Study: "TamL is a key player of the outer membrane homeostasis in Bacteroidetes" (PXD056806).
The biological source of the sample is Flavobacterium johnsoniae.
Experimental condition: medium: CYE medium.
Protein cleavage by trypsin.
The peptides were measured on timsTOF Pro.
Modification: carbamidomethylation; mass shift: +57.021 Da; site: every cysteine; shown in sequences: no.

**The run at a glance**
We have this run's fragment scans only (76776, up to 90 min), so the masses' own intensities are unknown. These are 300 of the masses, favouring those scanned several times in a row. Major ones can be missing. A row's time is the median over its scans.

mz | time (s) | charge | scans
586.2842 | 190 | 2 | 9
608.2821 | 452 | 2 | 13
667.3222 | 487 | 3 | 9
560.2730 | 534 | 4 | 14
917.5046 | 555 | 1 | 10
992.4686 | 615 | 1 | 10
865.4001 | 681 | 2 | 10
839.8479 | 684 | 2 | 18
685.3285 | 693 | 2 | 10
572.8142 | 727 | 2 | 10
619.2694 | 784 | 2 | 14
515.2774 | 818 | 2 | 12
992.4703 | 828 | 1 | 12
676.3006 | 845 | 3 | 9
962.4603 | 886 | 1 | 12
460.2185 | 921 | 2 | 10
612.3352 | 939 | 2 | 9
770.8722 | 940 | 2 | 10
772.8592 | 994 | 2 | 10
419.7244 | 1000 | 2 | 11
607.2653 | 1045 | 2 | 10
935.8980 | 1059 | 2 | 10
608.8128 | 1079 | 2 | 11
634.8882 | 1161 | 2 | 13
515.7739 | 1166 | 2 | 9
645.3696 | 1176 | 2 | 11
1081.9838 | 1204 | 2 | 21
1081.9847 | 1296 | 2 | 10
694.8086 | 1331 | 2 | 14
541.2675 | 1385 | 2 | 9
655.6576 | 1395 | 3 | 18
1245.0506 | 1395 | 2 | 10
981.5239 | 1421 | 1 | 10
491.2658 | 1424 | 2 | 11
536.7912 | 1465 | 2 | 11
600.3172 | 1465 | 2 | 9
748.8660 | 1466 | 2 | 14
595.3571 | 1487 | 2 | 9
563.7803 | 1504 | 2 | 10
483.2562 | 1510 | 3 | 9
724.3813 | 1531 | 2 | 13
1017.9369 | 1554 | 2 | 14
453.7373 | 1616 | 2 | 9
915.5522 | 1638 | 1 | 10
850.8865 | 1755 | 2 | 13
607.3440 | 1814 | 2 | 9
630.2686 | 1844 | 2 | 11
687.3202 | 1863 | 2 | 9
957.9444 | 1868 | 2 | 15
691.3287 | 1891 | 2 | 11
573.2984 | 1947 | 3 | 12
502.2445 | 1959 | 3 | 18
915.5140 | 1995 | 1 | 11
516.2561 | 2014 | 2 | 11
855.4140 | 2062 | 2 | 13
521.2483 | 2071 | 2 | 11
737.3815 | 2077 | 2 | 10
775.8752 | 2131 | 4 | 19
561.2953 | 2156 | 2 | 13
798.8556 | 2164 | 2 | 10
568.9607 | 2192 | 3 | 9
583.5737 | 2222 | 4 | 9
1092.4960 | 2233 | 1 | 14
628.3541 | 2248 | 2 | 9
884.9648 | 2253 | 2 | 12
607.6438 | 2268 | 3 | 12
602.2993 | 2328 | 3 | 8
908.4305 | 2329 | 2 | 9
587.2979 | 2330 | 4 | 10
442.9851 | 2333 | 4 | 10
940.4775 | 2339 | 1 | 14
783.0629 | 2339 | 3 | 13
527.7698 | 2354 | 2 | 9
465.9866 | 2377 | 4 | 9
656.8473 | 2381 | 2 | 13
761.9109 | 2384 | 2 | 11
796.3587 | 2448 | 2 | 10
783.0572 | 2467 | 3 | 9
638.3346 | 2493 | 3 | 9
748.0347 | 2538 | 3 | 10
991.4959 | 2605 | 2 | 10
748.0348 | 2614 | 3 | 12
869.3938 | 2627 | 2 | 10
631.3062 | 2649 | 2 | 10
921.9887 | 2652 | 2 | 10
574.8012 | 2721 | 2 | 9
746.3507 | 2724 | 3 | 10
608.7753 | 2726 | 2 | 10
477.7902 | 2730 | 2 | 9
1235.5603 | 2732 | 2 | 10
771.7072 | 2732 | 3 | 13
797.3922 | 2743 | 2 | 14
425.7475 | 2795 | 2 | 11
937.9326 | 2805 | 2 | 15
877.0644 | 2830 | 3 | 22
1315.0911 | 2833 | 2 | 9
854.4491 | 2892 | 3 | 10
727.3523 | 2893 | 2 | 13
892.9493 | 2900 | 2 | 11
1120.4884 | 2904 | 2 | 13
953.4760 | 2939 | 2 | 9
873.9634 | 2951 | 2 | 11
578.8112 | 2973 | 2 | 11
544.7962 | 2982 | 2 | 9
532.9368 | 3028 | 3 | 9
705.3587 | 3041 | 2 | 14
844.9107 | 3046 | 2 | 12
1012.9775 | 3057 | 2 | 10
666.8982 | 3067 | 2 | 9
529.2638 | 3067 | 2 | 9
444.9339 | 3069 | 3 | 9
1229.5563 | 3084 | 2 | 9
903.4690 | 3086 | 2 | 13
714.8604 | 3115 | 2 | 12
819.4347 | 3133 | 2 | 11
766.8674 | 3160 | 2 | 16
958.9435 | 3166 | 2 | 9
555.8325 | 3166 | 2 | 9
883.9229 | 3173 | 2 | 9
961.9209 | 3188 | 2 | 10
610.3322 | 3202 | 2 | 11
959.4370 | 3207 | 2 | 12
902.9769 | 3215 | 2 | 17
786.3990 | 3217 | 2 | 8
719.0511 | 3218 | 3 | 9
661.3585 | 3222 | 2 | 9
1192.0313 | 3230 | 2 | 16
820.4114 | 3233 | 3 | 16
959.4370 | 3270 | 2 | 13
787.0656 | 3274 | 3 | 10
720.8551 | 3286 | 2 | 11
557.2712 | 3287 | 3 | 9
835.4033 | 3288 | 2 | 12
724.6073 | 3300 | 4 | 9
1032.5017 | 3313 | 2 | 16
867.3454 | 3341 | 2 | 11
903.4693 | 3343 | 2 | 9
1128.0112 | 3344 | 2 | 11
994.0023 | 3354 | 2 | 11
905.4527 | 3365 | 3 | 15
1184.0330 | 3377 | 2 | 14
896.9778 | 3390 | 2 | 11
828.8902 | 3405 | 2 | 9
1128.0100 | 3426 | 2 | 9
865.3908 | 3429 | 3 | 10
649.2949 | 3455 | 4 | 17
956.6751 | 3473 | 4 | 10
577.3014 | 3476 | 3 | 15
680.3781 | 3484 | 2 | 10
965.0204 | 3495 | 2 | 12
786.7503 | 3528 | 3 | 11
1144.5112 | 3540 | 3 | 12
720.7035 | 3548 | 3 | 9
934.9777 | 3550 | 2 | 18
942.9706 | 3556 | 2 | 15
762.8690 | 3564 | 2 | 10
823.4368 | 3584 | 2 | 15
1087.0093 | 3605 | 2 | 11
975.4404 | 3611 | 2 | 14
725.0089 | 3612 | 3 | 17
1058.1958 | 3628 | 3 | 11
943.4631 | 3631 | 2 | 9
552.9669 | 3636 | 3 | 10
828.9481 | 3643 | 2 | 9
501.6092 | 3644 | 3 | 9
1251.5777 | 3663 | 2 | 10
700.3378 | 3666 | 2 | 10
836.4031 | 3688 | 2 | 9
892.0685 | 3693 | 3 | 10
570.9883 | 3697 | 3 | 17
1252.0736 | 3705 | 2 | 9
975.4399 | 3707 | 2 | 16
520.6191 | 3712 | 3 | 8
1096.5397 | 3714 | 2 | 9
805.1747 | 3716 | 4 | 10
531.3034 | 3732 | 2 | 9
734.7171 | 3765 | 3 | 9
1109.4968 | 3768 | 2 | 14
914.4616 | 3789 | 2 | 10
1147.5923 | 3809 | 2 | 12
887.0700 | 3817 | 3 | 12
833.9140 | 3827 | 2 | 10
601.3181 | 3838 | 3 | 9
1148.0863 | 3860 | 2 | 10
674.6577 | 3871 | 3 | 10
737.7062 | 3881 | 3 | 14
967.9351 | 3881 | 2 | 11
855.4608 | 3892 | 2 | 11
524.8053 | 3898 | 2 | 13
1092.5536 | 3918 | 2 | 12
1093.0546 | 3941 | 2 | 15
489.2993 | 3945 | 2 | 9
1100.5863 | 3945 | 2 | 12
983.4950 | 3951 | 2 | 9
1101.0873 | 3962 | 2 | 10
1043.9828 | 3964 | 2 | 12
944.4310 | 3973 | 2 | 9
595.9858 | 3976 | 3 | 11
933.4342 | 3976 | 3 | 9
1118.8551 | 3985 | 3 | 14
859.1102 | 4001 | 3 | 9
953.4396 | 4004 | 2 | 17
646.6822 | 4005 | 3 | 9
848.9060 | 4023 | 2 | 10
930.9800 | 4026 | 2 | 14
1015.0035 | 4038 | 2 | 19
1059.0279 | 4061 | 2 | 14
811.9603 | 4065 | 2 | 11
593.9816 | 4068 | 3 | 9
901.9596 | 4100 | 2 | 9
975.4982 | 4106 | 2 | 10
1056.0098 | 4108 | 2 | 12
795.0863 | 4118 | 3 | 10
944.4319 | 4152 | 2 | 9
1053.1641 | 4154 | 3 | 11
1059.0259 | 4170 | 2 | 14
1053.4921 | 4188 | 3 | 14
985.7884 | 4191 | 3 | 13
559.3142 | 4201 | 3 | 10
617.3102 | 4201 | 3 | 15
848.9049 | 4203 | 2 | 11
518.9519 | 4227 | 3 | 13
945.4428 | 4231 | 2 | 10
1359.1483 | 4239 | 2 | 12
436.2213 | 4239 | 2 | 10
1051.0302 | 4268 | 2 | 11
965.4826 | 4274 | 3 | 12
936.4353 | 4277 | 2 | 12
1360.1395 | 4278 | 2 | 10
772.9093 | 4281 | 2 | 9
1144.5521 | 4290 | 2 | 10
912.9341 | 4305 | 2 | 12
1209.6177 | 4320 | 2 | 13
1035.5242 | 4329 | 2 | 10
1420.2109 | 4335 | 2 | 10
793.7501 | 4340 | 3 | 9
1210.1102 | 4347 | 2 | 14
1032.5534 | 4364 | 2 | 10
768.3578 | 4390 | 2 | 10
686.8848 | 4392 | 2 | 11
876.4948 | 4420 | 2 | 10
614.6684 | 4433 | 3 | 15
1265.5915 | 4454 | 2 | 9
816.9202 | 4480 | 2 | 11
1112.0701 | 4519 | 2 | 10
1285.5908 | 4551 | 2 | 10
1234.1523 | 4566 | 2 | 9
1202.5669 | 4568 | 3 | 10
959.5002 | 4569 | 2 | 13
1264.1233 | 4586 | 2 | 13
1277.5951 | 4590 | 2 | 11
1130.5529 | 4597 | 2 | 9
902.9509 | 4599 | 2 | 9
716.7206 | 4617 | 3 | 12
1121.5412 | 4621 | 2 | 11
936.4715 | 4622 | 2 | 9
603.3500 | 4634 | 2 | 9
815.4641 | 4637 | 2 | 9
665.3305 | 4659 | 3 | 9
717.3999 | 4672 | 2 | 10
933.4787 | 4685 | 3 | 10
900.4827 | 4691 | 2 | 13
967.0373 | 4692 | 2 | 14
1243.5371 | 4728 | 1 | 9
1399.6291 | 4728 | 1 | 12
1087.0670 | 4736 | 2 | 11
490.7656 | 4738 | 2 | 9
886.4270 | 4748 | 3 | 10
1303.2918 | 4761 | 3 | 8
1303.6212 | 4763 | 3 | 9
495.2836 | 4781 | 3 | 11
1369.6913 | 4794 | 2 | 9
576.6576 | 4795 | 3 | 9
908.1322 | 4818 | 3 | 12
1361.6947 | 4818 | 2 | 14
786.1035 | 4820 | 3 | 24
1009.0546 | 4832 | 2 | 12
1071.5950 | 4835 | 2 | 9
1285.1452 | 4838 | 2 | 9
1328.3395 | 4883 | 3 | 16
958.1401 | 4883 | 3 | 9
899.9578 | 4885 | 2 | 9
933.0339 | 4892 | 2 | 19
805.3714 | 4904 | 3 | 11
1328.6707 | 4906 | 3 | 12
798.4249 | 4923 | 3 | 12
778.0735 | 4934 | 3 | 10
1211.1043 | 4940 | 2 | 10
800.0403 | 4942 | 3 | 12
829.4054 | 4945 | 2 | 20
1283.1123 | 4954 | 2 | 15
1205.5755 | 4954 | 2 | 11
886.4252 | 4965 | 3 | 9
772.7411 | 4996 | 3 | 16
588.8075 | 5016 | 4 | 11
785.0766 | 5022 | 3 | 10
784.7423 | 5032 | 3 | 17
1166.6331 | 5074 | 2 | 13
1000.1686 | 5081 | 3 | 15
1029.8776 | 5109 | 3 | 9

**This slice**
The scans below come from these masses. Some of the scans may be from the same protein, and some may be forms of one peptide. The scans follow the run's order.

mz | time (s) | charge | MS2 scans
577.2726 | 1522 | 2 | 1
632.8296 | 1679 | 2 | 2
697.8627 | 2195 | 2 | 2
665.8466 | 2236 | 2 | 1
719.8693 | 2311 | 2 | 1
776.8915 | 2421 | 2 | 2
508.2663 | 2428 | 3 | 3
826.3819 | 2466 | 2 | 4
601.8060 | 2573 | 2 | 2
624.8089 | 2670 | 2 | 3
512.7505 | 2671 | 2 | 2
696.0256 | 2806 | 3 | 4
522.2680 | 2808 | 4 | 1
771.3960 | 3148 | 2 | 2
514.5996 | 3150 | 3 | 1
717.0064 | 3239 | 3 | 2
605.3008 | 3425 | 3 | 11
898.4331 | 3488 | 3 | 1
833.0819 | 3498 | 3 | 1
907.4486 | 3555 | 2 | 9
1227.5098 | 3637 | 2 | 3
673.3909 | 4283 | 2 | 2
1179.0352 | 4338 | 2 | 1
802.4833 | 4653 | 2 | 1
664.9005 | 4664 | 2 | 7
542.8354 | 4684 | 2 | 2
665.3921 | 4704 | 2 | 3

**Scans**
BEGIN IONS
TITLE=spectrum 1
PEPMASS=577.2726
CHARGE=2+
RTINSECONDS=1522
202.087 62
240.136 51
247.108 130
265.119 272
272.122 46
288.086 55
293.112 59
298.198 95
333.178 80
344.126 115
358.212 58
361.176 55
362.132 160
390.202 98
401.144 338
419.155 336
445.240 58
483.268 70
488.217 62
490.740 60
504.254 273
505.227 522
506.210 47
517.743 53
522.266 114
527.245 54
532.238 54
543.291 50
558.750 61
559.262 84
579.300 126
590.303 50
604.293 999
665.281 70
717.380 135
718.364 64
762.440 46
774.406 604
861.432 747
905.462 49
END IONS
ID: EYSGLVDGDAK
Confidence in the match: 0.99
Peaks accounted for:
  604.293 y6
  861.432 y9
  774.406 y8
  505.227 y5
  419.155 b4-H2O
  265.119 a2
  362.132 b3-H2O
  717.380 y7
  390.202 y4
  333.178 y3
  293.112 b2
  288.086 internal-DGD
  532.238 b5-H2O
  272.122 internal-VDG

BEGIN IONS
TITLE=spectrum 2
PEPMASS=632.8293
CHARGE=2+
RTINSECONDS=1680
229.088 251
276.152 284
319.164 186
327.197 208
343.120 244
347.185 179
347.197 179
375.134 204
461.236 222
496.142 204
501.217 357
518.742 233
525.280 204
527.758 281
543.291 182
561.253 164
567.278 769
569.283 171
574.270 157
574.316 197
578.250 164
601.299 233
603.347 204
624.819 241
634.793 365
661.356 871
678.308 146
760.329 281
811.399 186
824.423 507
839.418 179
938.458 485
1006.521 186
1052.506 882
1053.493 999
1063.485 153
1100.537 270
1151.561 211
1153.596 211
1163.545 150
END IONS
ID: IVNNYSLNAEK
Confidence in the match: 0.99
Peaks accounted for:
  1052.506 y9
  661.356 y6
  567.278 y10-H2O++
  824.423 y7
  938.458 y8
  276.152 y2
  1100.537 b10-H2O
  461.236 y4
  1151.561 y10
  327.197 b3
  574.316 y5
  347.197 y3

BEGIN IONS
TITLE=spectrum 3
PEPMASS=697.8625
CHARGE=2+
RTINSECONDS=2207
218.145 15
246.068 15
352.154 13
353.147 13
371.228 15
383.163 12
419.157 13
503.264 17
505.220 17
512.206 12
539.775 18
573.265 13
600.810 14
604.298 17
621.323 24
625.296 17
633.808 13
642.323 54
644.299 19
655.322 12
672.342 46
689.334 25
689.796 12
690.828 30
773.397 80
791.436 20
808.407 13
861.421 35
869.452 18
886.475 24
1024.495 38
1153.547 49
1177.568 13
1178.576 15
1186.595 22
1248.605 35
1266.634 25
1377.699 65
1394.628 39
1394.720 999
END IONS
Against scan 1, the neutral mass is about 241.18 Da heavier. Recurring here: scan 1's y5, y6 and y9.
ID: KLEYSGLVDGDAK
Confidence in the match: 0.99
Peaks accounted for:
  1394.720 prec
  1153.547 y11
  1024.495 y10
  1248.605 b12
  861.421 y9
  1266.634 y12
  621.323 b5
  791.436 b7
  505.220 y5
  503.264 b9++
  625.296 y12-NH3++
  604.298 y6
  371.228 b3
  1178.576 b11 M+1
  1177.568 b11
  633.808 y12++

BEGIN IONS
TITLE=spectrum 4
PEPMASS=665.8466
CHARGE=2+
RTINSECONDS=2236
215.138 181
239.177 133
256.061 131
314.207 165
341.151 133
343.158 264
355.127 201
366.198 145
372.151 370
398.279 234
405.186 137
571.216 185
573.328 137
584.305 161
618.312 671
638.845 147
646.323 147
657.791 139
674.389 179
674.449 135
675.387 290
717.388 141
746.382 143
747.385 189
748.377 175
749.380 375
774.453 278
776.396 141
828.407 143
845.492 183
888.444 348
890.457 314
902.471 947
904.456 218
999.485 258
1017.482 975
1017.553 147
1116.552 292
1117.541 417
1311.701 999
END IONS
ID: TLVENGVDINEK
Confidence in the match: 0.99
Peaks accounted for:
  1017.482 y9
  618.312 y5
  888.444 y8
  1116.552 y10
  343.158 internal-VEN
  999.485 y9-H2O
  215.138 b2
  314.207 b3
  828.407 b8
  717.388 y6

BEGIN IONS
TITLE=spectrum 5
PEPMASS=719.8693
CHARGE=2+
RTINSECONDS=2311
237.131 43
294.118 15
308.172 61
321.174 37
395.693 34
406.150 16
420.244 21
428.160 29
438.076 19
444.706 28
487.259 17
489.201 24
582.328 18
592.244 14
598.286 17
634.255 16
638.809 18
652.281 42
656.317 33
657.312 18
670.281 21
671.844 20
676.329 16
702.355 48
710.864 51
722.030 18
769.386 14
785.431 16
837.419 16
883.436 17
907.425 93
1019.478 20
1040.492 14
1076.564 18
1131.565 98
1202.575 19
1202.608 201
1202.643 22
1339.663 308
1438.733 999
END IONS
ID: VHAGGYASYLVSSK
Confidence in the match: 0.85
Peaks accounted for:
  1438.733 prec
  1339.663 y13
  1202.608 y12
  1131.565 y11
  308.172 b3
  710.864 prec-H2O++
  237.131 b2
  321.174 y3
  656.317 b7
  444.706 b9-H2O++
  420.244 y4
  1019.478 b10
  837.419 y8-NH3

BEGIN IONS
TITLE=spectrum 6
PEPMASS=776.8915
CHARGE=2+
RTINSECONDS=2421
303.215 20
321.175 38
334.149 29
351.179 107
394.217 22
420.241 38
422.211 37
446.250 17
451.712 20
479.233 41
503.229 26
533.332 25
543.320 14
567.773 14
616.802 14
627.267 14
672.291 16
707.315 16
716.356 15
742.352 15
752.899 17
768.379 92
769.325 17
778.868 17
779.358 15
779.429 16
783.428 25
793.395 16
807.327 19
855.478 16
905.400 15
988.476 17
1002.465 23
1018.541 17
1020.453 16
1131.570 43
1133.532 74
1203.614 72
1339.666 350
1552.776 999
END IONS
Against scan 5, this peptide measures about 114.04 Da heavier. Shared peaks include that scan's y3, y4, y11 and y13. Shifted by that mass: scan 5's b2 to 351.179 (b3 here), b3 to 422.211 (b4 here), b10 to 1133.532 (b11 here).
ID: NVHAGGYASYLVSSK
Confidence in the match: 0.99
Peaks accounted for:
  1552.776 prec
  1339.666 y13
  351.179 b3
  768.379 prec-NH3++
  1133.532 b11
  1131.570 y11
  479.233 b5
  420.241 y4
  321.175 y3
  422.211 b4
  334.149 b3-NH3
  533.332 y5
  783.428 y7
  394.217 a4
  1020.453 b10
  616.802 b12++

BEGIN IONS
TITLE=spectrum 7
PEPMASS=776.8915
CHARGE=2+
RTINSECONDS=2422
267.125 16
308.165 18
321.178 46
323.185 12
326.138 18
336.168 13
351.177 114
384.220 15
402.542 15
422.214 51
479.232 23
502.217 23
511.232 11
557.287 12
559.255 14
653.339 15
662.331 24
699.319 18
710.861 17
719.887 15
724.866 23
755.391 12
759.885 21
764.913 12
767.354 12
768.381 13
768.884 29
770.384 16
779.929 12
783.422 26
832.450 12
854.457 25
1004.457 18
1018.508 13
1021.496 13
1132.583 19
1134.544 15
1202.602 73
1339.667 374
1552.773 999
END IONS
The same precursor as scan 6 and at about the same time. The peaks in common include scan 6's b3, b4, b5, y3, y7 and y13.
ID: NVHAGGYASYLVSSK
Confidence in the match: 0.99
Peaks accounted for:
  1552.773 prec
  1339.667 y13
  351.177 b3
  1202.602 y12
  422.214 b4
  321.178 y3
  783.422 y7
  854.457 y8
  479.232 b5
  502.217 b10-NH3++
  699.319 b7
  710.861 y14-H2O++
  768.381 prec-NH3++
  323.185 a3

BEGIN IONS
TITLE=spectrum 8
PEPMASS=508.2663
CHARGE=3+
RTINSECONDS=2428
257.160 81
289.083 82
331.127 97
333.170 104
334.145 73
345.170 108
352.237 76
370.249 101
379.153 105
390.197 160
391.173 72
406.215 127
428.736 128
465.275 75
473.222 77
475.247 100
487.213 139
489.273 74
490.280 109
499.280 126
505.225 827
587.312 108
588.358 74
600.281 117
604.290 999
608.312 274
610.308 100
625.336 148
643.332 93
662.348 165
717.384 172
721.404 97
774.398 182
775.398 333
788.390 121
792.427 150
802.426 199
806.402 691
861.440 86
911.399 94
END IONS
Relative to scan 3, the neutral mass is about 128.07 Da heavier. Recurring here: scan 3's y5, y6 and y9.
ID: GAKLEYSGLVDGDAK
Confidence in the match: 0.99
Peaks accounted for:
  604.290 y6
  505.225 y5
  806.402 b8
  774.398 y8
  717.384 y7
  662.348 b6
  390.197 y4
  487.213 y5-H2O
  499.280 b5
  788.390 b8-H2O
  370.249 b4
  861.440 y9
  257.160 b3
  352.237 b4-H2O

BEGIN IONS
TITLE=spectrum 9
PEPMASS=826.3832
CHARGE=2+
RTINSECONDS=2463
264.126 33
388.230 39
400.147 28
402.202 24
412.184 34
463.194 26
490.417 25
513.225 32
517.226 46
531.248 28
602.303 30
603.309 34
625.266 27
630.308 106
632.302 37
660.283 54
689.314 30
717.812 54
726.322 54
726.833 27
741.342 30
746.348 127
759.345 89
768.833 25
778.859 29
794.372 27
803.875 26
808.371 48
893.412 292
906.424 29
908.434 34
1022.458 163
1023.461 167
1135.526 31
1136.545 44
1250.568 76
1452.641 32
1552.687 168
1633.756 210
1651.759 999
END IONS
ID: VTGSGDIEFNEDVNR
Confidence in the match: 0.99
Peaks accounted for:
  1651.759 prec
  893.412 y7
  1552.687 y14
  1023.461 y8 M+1
  1022.458 y8
  746.348 y6
  630.308 b7
  759.345 b8
  1250.568 y10
  717.812 y13-NH3++
  726.322 y13++
  517.226 b6
  388.230 y3
  632.302 y5
  1135.526 y9
  741.342 b8-H2O
  906.424 b9
  402.202 b5

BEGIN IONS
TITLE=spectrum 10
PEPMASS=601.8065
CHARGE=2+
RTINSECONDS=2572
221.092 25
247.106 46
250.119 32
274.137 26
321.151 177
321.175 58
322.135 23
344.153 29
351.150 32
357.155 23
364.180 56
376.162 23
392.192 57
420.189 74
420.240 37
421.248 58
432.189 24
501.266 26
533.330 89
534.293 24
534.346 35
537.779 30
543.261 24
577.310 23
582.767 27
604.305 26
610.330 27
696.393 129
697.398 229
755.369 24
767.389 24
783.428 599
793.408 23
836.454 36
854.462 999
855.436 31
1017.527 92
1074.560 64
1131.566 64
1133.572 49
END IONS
Relative to scan 5, the neutral mass is about 236.13 Da lighter. Recurring here: scan 5's y3, y4 and y11. Shifted by that mass: scan 5's b7 to 420.189 (b5 here).
ID: AGGYASYLVSSK
Confidence in the match: 0.99
Peaks accounted for:
  854.462 y8
  783.428 y7
  696.393 y6
  1017.527 y9
  533.330 y5
  420.189 b5
  1074.560 y10
  1131.566 y11
  321.175 y3
  392.192 a5
  420.240 y4
  836.454 y8-H2O
  537.779 y10++
  274.137 internal-VSS
  221.092 internal-GY

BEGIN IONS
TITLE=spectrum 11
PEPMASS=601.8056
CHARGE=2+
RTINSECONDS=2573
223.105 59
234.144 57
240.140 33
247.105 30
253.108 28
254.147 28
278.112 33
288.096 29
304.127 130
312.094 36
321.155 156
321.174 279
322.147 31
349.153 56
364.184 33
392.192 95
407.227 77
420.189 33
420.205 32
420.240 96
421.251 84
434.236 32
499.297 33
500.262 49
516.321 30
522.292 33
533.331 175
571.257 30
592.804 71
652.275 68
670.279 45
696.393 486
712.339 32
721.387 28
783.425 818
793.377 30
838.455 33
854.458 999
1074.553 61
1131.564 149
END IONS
Same precursor as scan 10 and at about the same time. Recurring here: that scan's y3, y4, y5, y6, y7, y8, y10 and y11.
ID: AGGYASYLVSSK
Confidence in the match: 0.99
Peaks accounted for:
  854.458 y8
  783.425 y7
  696.393 y6
  321.174 y3
  533.331 y5
  321.155 a4
  1131.564 y11
  420.240 y4
  392.192 a5
  592.804 prec-H2O++
  652.275 b7-H2O
  1074.553 y10
  234.144 y2
  349.153 b4
  500.262 y9-H2O++
  670.279 b7
  278.112 internal-GGY
  420.189 b5
  364.184 internal-SYL

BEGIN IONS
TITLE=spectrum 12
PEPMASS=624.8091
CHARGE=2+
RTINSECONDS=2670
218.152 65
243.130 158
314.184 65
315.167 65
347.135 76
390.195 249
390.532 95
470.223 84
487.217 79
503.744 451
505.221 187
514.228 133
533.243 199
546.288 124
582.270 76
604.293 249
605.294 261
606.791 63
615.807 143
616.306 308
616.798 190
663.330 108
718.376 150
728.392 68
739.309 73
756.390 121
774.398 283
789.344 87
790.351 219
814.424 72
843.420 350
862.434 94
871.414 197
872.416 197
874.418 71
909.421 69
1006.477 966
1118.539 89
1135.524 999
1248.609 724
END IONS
Relative to scan 1, the neutral mass is about 95.07 Da heavier. Recurring here: that scan's y4, y5, y6 and y8.
ID: LEYS(-18.01)GLVDGDAK
Confidence in the match: 0.90
Peaks accounted for:
  1135.524 y11
  1006.477 y10
  1248.609 prec
  503.744 y10++
  843.420 y9
  616.306 prec-NH3++
  774.398 y8
  390.195 y4
  604.293 y6
  505.221 y5
  243.130 b2
  615.807 prec-H2O++
  514.228 b5-H2O
  756.390 y8-H2O
  487.217 y5-H2O
  218.152 y2
  315.167 y3-H2O

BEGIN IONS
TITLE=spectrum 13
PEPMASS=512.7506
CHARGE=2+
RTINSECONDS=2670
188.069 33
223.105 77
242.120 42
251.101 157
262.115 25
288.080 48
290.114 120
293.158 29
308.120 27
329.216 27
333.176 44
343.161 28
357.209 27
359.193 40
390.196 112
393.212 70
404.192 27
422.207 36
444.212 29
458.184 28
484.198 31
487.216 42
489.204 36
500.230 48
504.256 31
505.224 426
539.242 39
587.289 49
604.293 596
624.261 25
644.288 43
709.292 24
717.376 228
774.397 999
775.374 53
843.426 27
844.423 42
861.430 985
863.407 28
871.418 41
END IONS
Relative to scan 1, the neutral mass is about 129.04 Da lighter. The peaks in common include that scan's y3, y4, y5, y6, y7, y8 and y9.
ID: YSGLVDGDAK
Confidence in the match: 0.99
Peaks accounted for:
  774.397 y8
  861.430 y9
  604.293 y6
  505.224 y5
  717.376 y7
  251.101 b2
  290.114 b3-H2O
  390.196 y4
  223.105 a2
  288.080 internal-DGD
  333.176 y3
  487.216 y5-H2O
  359.193 y7++
  308.120 b3
  843.426 y9-H2O

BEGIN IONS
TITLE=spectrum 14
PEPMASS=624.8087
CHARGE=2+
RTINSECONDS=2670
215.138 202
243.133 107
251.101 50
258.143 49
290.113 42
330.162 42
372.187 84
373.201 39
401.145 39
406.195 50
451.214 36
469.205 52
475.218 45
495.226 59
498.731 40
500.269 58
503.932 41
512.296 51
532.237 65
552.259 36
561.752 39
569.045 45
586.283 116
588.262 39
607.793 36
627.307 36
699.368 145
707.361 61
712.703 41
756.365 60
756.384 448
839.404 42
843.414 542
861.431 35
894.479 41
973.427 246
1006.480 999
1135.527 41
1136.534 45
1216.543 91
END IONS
The same precursor as scan 12 and at about the same time. A modification may sit on another residue here, which would move the fragments between the two sites. Recurring here: scan 12's b2, y9, y10 and y11.
ID: LEYSGLVDGD(-18.01)AK
Confidence in the match: 0.80
Alternative assignments: LEYSGLVD(-18.01)GDAK, probability 0.05
These differ only in where the modification sits.
Peaks accounted for, taking the likeliest candidate:
  1006.480 y10
  843.414 y9
  756.384 y8
  215.138 a2
  699.368 y7
  586.283 y6
  243.133 b2
  372.187 y4
  532.237 b5-H2O
  495.226 y10-NH3++
  469.205 y5-H2O
  251.101 internal-YS
  406.195 b3
  258.143 internal-SGL
  475.218 b4-H2O
  1136.534 y11 M+1
  1135.527 y11

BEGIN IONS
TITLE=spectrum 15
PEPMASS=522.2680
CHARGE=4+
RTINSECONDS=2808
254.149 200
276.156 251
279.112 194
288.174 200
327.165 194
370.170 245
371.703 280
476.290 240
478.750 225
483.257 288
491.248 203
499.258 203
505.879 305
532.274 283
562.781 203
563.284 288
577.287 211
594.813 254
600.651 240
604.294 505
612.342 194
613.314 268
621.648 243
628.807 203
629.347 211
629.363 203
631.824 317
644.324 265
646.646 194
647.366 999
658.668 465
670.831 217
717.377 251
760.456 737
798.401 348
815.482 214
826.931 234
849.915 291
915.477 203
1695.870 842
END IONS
ID: INYTGPKPPYTHLNVDEK
Confidence in the match: 0.90
Peaks accounted for:
  1695.870 b15
  604.294 y5
  532.274 y14+++
  276.156 y2
  717.377 y6

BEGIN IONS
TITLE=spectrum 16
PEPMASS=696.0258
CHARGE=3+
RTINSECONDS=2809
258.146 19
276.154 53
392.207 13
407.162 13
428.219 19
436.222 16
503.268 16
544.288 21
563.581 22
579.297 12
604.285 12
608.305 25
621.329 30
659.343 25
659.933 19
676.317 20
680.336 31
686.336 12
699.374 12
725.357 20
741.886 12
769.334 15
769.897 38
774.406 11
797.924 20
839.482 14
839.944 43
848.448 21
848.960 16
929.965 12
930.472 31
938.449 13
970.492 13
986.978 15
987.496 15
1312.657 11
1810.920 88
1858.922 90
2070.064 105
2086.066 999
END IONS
ID: INYTGPKPPYTHLNVDEK
Confidence in the match: 0.99
Peaks accounted for:
  1858.922 y16
  1810.920 b16
  276.154 y2
  839.944 b15-NH3++
  608.305 y10++
  848.448 b15++
  797.924 y14++
  258.146 y2-H2O
  986.978 y17++
  938.449 y8-NH3
  970.492 b17++
  741.886 b13++
  604.285 y5
  699.374 y6-H2O
  929.965 y16++
  1312.657 y11
  774.406 b7

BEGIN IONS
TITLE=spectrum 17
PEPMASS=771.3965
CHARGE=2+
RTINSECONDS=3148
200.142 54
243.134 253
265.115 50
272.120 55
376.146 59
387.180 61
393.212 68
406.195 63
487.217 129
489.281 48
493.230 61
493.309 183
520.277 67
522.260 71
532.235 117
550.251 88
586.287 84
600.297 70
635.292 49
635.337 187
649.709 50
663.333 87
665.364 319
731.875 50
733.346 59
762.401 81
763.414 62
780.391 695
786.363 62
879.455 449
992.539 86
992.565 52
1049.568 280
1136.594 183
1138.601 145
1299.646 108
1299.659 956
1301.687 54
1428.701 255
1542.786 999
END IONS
Compared with scan 12, this peptide measures about 293.17 Da heavier. The peaks in common include scan 12's b2. Moved by the same mass: scan 12's y9 to 1136.594 (y11 here), y10 to 1299.659 (y12 here), y11 to 1428.701 (y13 here).
ID: LEYSGLVDGDAKFK
Confidence in the match: 0.99
Peaks accounted for:
  1299.659 y12
  780.391 y7
  879.455 y8
  665.364 y6
  1049.568 y10
  1428.701 y13
  243.134 b2
  635.337 a6
  493.309 y4
  1136.594 y11
  532.235 b5-H2O
  550.251 b5
  663.333 b6
  992.539 y9
  762.401 b7
  406.195 b3
  493.230 b4

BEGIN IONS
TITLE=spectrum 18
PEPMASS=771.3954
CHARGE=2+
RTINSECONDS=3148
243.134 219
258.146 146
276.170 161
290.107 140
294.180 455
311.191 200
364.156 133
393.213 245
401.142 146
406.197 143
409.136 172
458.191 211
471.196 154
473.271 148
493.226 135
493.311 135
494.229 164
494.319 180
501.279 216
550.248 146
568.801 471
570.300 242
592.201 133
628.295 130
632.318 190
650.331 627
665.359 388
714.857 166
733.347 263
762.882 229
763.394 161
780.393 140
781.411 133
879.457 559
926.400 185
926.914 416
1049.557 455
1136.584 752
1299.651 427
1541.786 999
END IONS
Same precursor as scan 17 and at about the same time. The peaks in common include that scan's b5, y4, y6, y7, y8, y10, y11 and y12.
ID: LEYSGLVDGDAKFK
Confidence in the match: 0.99
Peaks accounted for:
  1541.786 prec
  1136.584 y11
  650.331 y12++
  879.457 y8
  568.801 y11++
  294.180 y2
  1049.557 y10
  1299.651 y12
  665.359 y6
  762.882 prec-NH3++
  243.134 b2
  714.857 y13++
  276.170 y2-H2O
  258.146 internal-SGL
  550.248 b5
  406.197 b3
  780.393 y7
  493.226 b4
  493.311 y4

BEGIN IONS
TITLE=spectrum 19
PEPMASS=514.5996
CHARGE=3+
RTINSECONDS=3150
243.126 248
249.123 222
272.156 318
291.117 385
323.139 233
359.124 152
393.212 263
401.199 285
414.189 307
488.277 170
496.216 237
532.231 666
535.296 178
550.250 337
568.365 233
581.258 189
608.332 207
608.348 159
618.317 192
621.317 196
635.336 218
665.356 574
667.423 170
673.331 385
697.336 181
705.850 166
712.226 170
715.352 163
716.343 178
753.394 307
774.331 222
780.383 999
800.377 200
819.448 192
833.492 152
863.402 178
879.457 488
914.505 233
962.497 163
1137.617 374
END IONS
Same neutral mass as scan 18, at another charge and at about the same time. The peaks in common include that scan's b5, y6, y7 and y8.
ID: LEYSGLVDGDAKFK
Confidence in the match: 0.90
Peaks accounted for:
  780.383 y7
  532.231 b5-H2O
  665.356 y6
  879.457 y8
  550.250 b5
  705.850 y13-H2O++
  608.348 y5

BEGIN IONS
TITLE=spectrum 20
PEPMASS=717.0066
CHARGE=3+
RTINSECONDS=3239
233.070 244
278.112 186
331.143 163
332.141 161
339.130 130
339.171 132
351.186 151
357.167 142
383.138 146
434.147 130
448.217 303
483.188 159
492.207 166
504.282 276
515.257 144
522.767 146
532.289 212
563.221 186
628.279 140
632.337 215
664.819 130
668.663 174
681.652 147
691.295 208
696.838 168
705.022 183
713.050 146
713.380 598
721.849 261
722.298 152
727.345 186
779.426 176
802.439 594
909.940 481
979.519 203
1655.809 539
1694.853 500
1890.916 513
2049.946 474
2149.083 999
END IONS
ID: VCAYNVNYDAEAAKEIYR
Confidence in the match: 0.90
Peaks accounted for:
  1655.809 y14
  909.940 y15++
  2049.946 y17
  448.217 internal-AYNV
  721.849 y12++
  979.519 y8
  779.426 y6
  492.207 internal-VNYD
  331.143 b3
  664.819 y11++

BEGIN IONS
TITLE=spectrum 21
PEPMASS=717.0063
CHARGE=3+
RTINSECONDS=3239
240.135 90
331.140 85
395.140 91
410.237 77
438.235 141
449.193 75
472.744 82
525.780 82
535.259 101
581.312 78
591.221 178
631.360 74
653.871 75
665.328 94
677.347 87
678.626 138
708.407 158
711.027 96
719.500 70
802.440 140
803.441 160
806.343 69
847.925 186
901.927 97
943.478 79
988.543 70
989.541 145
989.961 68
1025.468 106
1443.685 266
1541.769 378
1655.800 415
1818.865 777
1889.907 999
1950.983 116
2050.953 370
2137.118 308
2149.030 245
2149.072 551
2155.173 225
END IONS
ID: VCAYNVNYDAEAAKEIYR
Confidence in the match: 0.90
Peaks accounted for:
  1889.907 y16
  1818.865 y15
  1655.800 y14
  1541.769 y13
  591.221 b5-NH3
  708.407 y5
  1025.468 y17++
  395.140 internal-CAY
  331.140 b3
  525.780 y9++

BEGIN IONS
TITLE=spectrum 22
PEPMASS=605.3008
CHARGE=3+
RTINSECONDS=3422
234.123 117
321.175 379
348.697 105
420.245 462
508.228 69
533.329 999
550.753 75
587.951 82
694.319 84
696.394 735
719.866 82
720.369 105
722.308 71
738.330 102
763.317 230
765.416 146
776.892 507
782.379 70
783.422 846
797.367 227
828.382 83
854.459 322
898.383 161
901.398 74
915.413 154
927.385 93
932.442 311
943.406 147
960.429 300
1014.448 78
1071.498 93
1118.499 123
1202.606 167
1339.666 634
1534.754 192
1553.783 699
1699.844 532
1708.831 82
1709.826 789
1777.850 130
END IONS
Against scan 6, the neutral mass is about 261.11 Da heavier. Recurring here: that scan's y3, y4, y5, y7 and y13.
ID: NFNVHAGGYASYLVSSK
Confidence in the match: 0.99
Peaks accounted for:
  533.329 y5
  783.422 y7
  696.394 y6
  1339.666 y13
  1699.844 y16
  776.892 y15++
  420.245 y4
  321.175 y3
  854.459 y8
  960.429 b9
  797.367 b8
  1534.754 y15-H2O
  1202.606 y12
  943.406 b9-NH3
  765.416 y7-H2O
  1118.499 b11
  234.123 a2
  720.369 y14++ M+1
  348.697 y6++
  719.866 y14++
  1014.448 b10-NH3
  550.753 b11-H2O++

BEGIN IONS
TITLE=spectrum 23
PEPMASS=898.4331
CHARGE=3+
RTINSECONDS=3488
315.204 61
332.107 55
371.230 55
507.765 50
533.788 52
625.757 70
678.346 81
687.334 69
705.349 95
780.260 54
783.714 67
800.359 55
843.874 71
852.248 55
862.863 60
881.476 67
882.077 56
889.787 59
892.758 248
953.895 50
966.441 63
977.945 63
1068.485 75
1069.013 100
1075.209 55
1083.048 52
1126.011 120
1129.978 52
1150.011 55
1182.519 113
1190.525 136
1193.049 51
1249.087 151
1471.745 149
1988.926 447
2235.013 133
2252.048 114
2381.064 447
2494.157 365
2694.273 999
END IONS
ID: SLIEDFGCNADYKNNAQENLIHK
Confidence in the match: 0.90
Peaks accounted for:
  1988.926 y17
  892.758 prec-NH3+++
  1471.745 y12
  1190.525 y20++
  1126.011 y19++
  705.349 b6
  1068.485 y18++
  687.334 b6-H2O
  881.476 y7
  966.441 y16++
  862.863 b15-NH3++
  533.788 y9++

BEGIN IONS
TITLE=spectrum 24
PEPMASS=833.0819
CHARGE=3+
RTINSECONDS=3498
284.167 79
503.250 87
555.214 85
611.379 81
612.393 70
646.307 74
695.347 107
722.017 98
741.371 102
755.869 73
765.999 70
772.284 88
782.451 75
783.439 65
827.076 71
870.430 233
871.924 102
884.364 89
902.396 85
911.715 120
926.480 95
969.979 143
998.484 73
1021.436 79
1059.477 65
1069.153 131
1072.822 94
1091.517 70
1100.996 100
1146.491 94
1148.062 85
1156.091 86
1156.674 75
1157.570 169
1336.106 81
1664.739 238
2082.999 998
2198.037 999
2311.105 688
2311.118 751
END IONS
ID: SVLDSGSIDINEQDNQGNTILHK
Confidence in the match: 0.90
Peaks accounted for:
  2198.037 y20
  2082.999 y19
  2311.118 y21
  969.979 y17++
  741.371 b8-H2O
  926.480 y16++
  611.379 y5
  284.167 y2
  782.451 y7
  646.307 b7
  755.869 y13++
  998.484 y18++
  827.076 prec-H2O+++

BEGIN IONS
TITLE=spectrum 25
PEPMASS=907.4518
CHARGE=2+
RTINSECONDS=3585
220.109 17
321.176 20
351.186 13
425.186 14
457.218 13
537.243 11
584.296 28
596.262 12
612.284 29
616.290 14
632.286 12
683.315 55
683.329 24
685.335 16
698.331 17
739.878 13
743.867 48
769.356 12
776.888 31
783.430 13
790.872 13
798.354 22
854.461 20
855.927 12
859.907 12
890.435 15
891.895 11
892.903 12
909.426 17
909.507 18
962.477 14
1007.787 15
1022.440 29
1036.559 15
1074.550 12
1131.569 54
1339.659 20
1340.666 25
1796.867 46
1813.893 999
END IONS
Same neutral mass as scan 22, at another charge, but 3 min later. The peaks in common include scan 22's y3, y7, y8, y13 and y15++.
ID: NFNVHAGGYASYLVSSK
Confidence in the match: 0.90
Peaks accounted for:
  1813.893 prec
  1131.569 y11
  776.888 y15++
  612.284 b5
  584.296 a5
  1340.666 y13 M+1
  683.329 b6
  321.176 y3
  1339.659 y13
  854.461 y8
  790.872 b15++
  457.218 b4-H2O
  783.430 y7
  1074.550 y10
  632.286 b12-H2O++

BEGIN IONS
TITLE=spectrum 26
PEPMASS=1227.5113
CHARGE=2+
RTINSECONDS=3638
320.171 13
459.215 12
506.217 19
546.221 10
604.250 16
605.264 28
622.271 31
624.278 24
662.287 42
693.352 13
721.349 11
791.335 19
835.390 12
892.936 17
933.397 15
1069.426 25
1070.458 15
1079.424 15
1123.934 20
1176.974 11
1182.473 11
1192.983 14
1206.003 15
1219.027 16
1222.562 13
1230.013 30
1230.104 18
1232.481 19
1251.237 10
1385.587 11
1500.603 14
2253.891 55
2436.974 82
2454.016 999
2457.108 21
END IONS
ID: TVEEYVNNSWYDYEGDGNSGR
Confidence in the match: 0.99
Peaks accounted for:
  2454.016 prec
  2253.891 y19
  662.287 y7
  622.271 b5
  605.264 y6
  1069.426 y10
  791.335 y8
  1232.481 y11
  604.250 b5-H2O
  1500.603 b12
  459.215 b4
  835.390 b7
  1176.974 y20++
  721.349 b6
  1385.587 b11

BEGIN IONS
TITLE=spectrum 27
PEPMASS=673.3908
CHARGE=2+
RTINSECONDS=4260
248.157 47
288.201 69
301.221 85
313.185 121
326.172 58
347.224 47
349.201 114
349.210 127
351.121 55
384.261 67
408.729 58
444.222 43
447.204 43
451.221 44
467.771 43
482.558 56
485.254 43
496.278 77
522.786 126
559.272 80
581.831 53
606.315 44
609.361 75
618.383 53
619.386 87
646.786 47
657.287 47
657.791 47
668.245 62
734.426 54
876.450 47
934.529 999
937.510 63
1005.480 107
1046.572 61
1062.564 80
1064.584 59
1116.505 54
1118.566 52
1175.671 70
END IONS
ID: VAIQPEVLFTTK
Confidence in the match: 0.99
Peaks accounted for:
  934.529 y8
  349.210 y3
  522.786 y9-H2O++
  496.278 y4
  609.361 y5
  1175.671 y10
  326.172 internal-PEV
  248.157 y2
  467.771 y8++

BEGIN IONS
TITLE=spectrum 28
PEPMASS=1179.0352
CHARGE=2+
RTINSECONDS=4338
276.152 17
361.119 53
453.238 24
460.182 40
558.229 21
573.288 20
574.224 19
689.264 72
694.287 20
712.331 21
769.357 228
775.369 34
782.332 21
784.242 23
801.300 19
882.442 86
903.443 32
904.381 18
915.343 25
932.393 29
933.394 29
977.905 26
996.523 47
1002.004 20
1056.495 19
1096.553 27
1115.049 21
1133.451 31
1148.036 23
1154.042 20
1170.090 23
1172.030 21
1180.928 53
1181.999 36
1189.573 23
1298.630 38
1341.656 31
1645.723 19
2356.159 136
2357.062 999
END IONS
ID: MDNVNDEISDQTLLGYCIEK
Confidence in the match: 0.99
Peaks accounted for:
  2357.062 prec
  769.357 y6
  882.442 y7
  689.264 b6
  361.119 b3
  460.182 b4
  1133.451 b10
  1096.553 y9
  712.331 y5
  574.224 b5
  1645.723 b15
  276.152 y2

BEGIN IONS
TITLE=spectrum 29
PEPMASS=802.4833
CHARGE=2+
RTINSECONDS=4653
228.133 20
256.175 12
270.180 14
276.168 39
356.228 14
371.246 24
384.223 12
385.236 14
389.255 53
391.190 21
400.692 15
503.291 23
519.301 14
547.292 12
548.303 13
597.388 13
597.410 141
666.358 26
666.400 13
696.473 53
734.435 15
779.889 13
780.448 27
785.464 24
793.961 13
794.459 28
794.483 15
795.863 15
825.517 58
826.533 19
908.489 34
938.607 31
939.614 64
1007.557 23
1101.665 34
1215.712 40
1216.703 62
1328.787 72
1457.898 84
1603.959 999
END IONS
ID: FKLNYIEVPLLVR
Confidence in the match: 0.99
Peaks accounted for:
  1603.959 prec
  597.410 y5
  1328.787 y11
  825.517 y7
  389.255 b3
  696.473 y6
  1215.712 y10
  276.168 b2
  908.489 b7
  1101.665 y9
  938.607 y8
  666.358 b5
  371.246 b3-H2O
  1007.557 b8
  503.291 b4
  356.228 internal-KLN
  793.961 prec-NH3++
  256.175 y2-H2O

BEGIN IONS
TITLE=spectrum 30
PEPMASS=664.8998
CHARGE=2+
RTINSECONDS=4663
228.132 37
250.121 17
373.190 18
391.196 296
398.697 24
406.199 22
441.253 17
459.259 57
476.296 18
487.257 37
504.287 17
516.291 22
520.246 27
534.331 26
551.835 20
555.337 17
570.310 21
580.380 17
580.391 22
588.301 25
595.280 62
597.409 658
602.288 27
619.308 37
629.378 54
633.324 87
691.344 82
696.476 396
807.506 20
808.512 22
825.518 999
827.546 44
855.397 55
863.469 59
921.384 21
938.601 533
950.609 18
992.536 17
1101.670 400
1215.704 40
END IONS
Relative to scan 29, the neutral mass is about 275.17 Da lighter. Shared peaks include scan 29's y5, y6, y7, y8, y9 and y10. Moved by the same mass: scan 29's b5 to 391.196 (b3 here), b7 to 633.324 (b5 here).
ID: LNYIEVPLLVR
Confidence in the match: 0.99
Peaks accounted for:
  825.518 y7
  597.409 y5
  938.601 y8
  1101.670 y9
  696.476 y6
  391.196 b3
  633.324 b5
  1215.704 y10
  228.132 b2
  487.257 b4-NH3
  406.199 internal-YIE
  807.506 y7-H2O
  373.190 b3-H2O
  580.380 y5-NH3
  504.287 b4
Looks chimeric with: THNLEPYFESFINNLR [z=3] - y4 516.291, b5 595.280, b7 855.397, y7 863.469

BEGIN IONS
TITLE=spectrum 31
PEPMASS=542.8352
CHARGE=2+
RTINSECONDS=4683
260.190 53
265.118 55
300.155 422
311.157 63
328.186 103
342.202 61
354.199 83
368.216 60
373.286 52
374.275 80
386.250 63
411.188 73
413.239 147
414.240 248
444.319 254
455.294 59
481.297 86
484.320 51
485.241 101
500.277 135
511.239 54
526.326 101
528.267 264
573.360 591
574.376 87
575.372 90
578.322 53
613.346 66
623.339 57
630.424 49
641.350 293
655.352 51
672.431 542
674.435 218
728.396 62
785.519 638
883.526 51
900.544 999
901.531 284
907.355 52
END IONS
ID: ALDLVEALIK
Confidence in the match: 0.99
Peaks accounted for:
  900.544 y8
  785.519 y7
  573.360 y5
  672.431 y6
  300.155 b3
  641.350 b6
  444.319 y4
  413.239 b4
  328.186 internal-DLV
  342.202 internal-LDL
  623.339 b6-H2O
  373.286 y3
  883.526 y8-NH3

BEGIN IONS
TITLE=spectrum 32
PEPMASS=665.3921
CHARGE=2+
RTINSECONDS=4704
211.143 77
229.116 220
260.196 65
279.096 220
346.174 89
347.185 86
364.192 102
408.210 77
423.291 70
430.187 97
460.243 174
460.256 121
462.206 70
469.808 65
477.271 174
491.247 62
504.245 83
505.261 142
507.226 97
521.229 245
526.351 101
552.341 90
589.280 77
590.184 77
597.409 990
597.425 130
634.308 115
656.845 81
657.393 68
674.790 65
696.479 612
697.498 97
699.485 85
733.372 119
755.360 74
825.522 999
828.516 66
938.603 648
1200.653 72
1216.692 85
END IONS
Compared with scan 30, the neutral mass is about 0.98 Da heavier. Recurring here: that scan's y5, y6, y7 and y8. Shifted by that mass: scan 30's b2 to 229.116, b4 to 505.261, b5 to 634.308, y10 to 1216.692.
ID: LN(+0.98)YIEVPLLVR
Confidence in the match: 0.99
Peaks accounted for:
  825.522 y7
  597.409 y5
  938.603 y8
  696.479 y6
  229.116 b2
  279.096 internal-N(+0.98)Y
  477.271 a4
  505.261 b4
  733.372 b6
  634.308 b5
  364.192 a3
  1216.692 y10
  211.143 internal-PL
  469.808 y8++

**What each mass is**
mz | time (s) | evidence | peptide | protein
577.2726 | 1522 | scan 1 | EYSGLVDGDAK | Outer membrane protein beta-barrel domain-containing protein (A5FHH3)
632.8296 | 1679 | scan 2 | IVNNYSLNAEK | Ankyrin (A5FLI9)
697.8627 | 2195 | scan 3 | KLEYSGLVDGDAK | Outer membrane protein beta-barrel domain-containing protein (A5FHH3)
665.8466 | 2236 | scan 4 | TLVENGVDINEK | Ankyrin (A5FLI9)
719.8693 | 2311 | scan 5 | VHAGGYASYLVSSK | Outer membrane protein beta-barrel domain-containing protein (A5FHH3)
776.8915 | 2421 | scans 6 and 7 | NVHAGGYASYLVSSK | Outer membrane protein beta-barrel domain-containing protein (A5FHH3)
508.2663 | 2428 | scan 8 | GAKLEYSGLVDGDAK | Outer membrane protein beta-barrel domain-containing protein (A5FHH3)
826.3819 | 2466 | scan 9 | VTGSGDIEFNEDVNR | Outer membrane protein beta-barrel domain-containing protein (A5FHH3)
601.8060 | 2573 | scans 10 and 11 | AGGYASYLVSSK | Outer membrane protein beta-barrel domain-containing protein (A5FHH3)
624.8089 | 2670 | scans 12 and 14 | LEYS(-18.01)GLVDGDAK | Outer membrane protein beta-barrel domain-containing protein (A5FHH3)
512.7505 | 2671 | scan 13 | YSGLVDGDAK | Outer membrane protein beta-barrel domain-containing protein (A5FHH3)
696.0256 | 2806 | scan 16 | INYTGPKPPYTHLNVDEK | Nickel-dependent hydrogenase, large subunit (A5FD05)
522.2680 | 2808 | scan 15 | INYTGPKPPYTHLNVDEK | Nickel-dependent hydrogenase, large subunit (A5FD05)
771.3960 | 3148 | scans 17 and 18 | LEYSGLVDGDAKFK | Outer membrane protein beta-barrel domain-containing protein (A5FHH3)
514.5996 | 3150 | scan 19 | LEYSGLVDGDAKFK | Outer membrane protein beta-barrel domain-containing protein (A5FHH3)
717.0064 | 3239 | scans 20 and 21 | VCAYNVNYDAEAAKEIYR | Ankyrin (A5FLI9)
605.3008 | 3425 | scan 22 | NFNVHAGGYASYLVSSK | Outer membrane protein beta-barrel domain-containing protein (A5FHH3)
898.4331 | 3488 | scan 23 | SLIEDFGCNADYKNNAQENLIHK | Ankyrin (A5FLI9)
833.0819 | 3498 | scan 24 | SVLDSGSIDINEQDNQGNTILHK | Ankyrin (A5FLI9)
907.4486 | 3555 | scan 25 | NFNVHAGGYASYLVSSK | Outer membrane protein beta-barrel domain-containing protein (A5FHH3)
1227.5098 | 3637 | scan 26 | TVEEYVNNSWYDYEGDGNSGR | Nickel-dependent hydrogenase, large subunit (A5FD05)
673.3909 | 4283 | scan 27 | VAIQPEVLFTTK | Outer membrane protein beta-barrel domain-containing protein (A5FHH3)
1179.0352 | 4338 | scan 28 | MDNVNDEISDQTLLGYCIEK | Ankyrin (A5FLI9)
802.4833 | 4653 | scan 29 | FKLNYIEVPLLVR | Outer membrane protein beta-barrel domain-containing protein (A5FHH3)
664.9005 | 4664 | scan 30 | LNYIEVPLLVR | Outer membrane protein beta-barrel domain-containing protein (A5FHH3)
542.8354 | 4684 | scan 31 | ALDLVEALIK | Ankyrin (A5FLI9)
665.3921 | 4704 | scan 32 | LN(+0.98)YIEVPLLVR | Outer membrane protein beta-barrel domain-containing protein (A5FHH3)

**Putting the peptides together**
- Scans 1, 3, 5, 6, 7, 8, 9, 10, 11, 12, 13, 14, 17, 18, 19, 22, 25, 27, 29, 30 and 32: 14 peptides of Outer membrane protein beta-barrel domain-containing protein (Fjoh_2314, A5FHH3). These scans cover residues 74-113 and 119-150 of its 214 residues.
- Scans 2, 4, 20, 21, 23, 24, 28 and 31: 7 peptides of Ankyrin (Fjoh_0897, A5FLI9). These scans cover residues 50-59, 102-121, 130-163, 170-181 and 311-351 of its 393 residues.
- Scans 15, 16 and 26: 2 peptides of Nickel-dependent hydrogenase, large subunit (Fjoh_3907, A5FD05). These scans cover residues 324-344 and 353-370 of its 578 residues.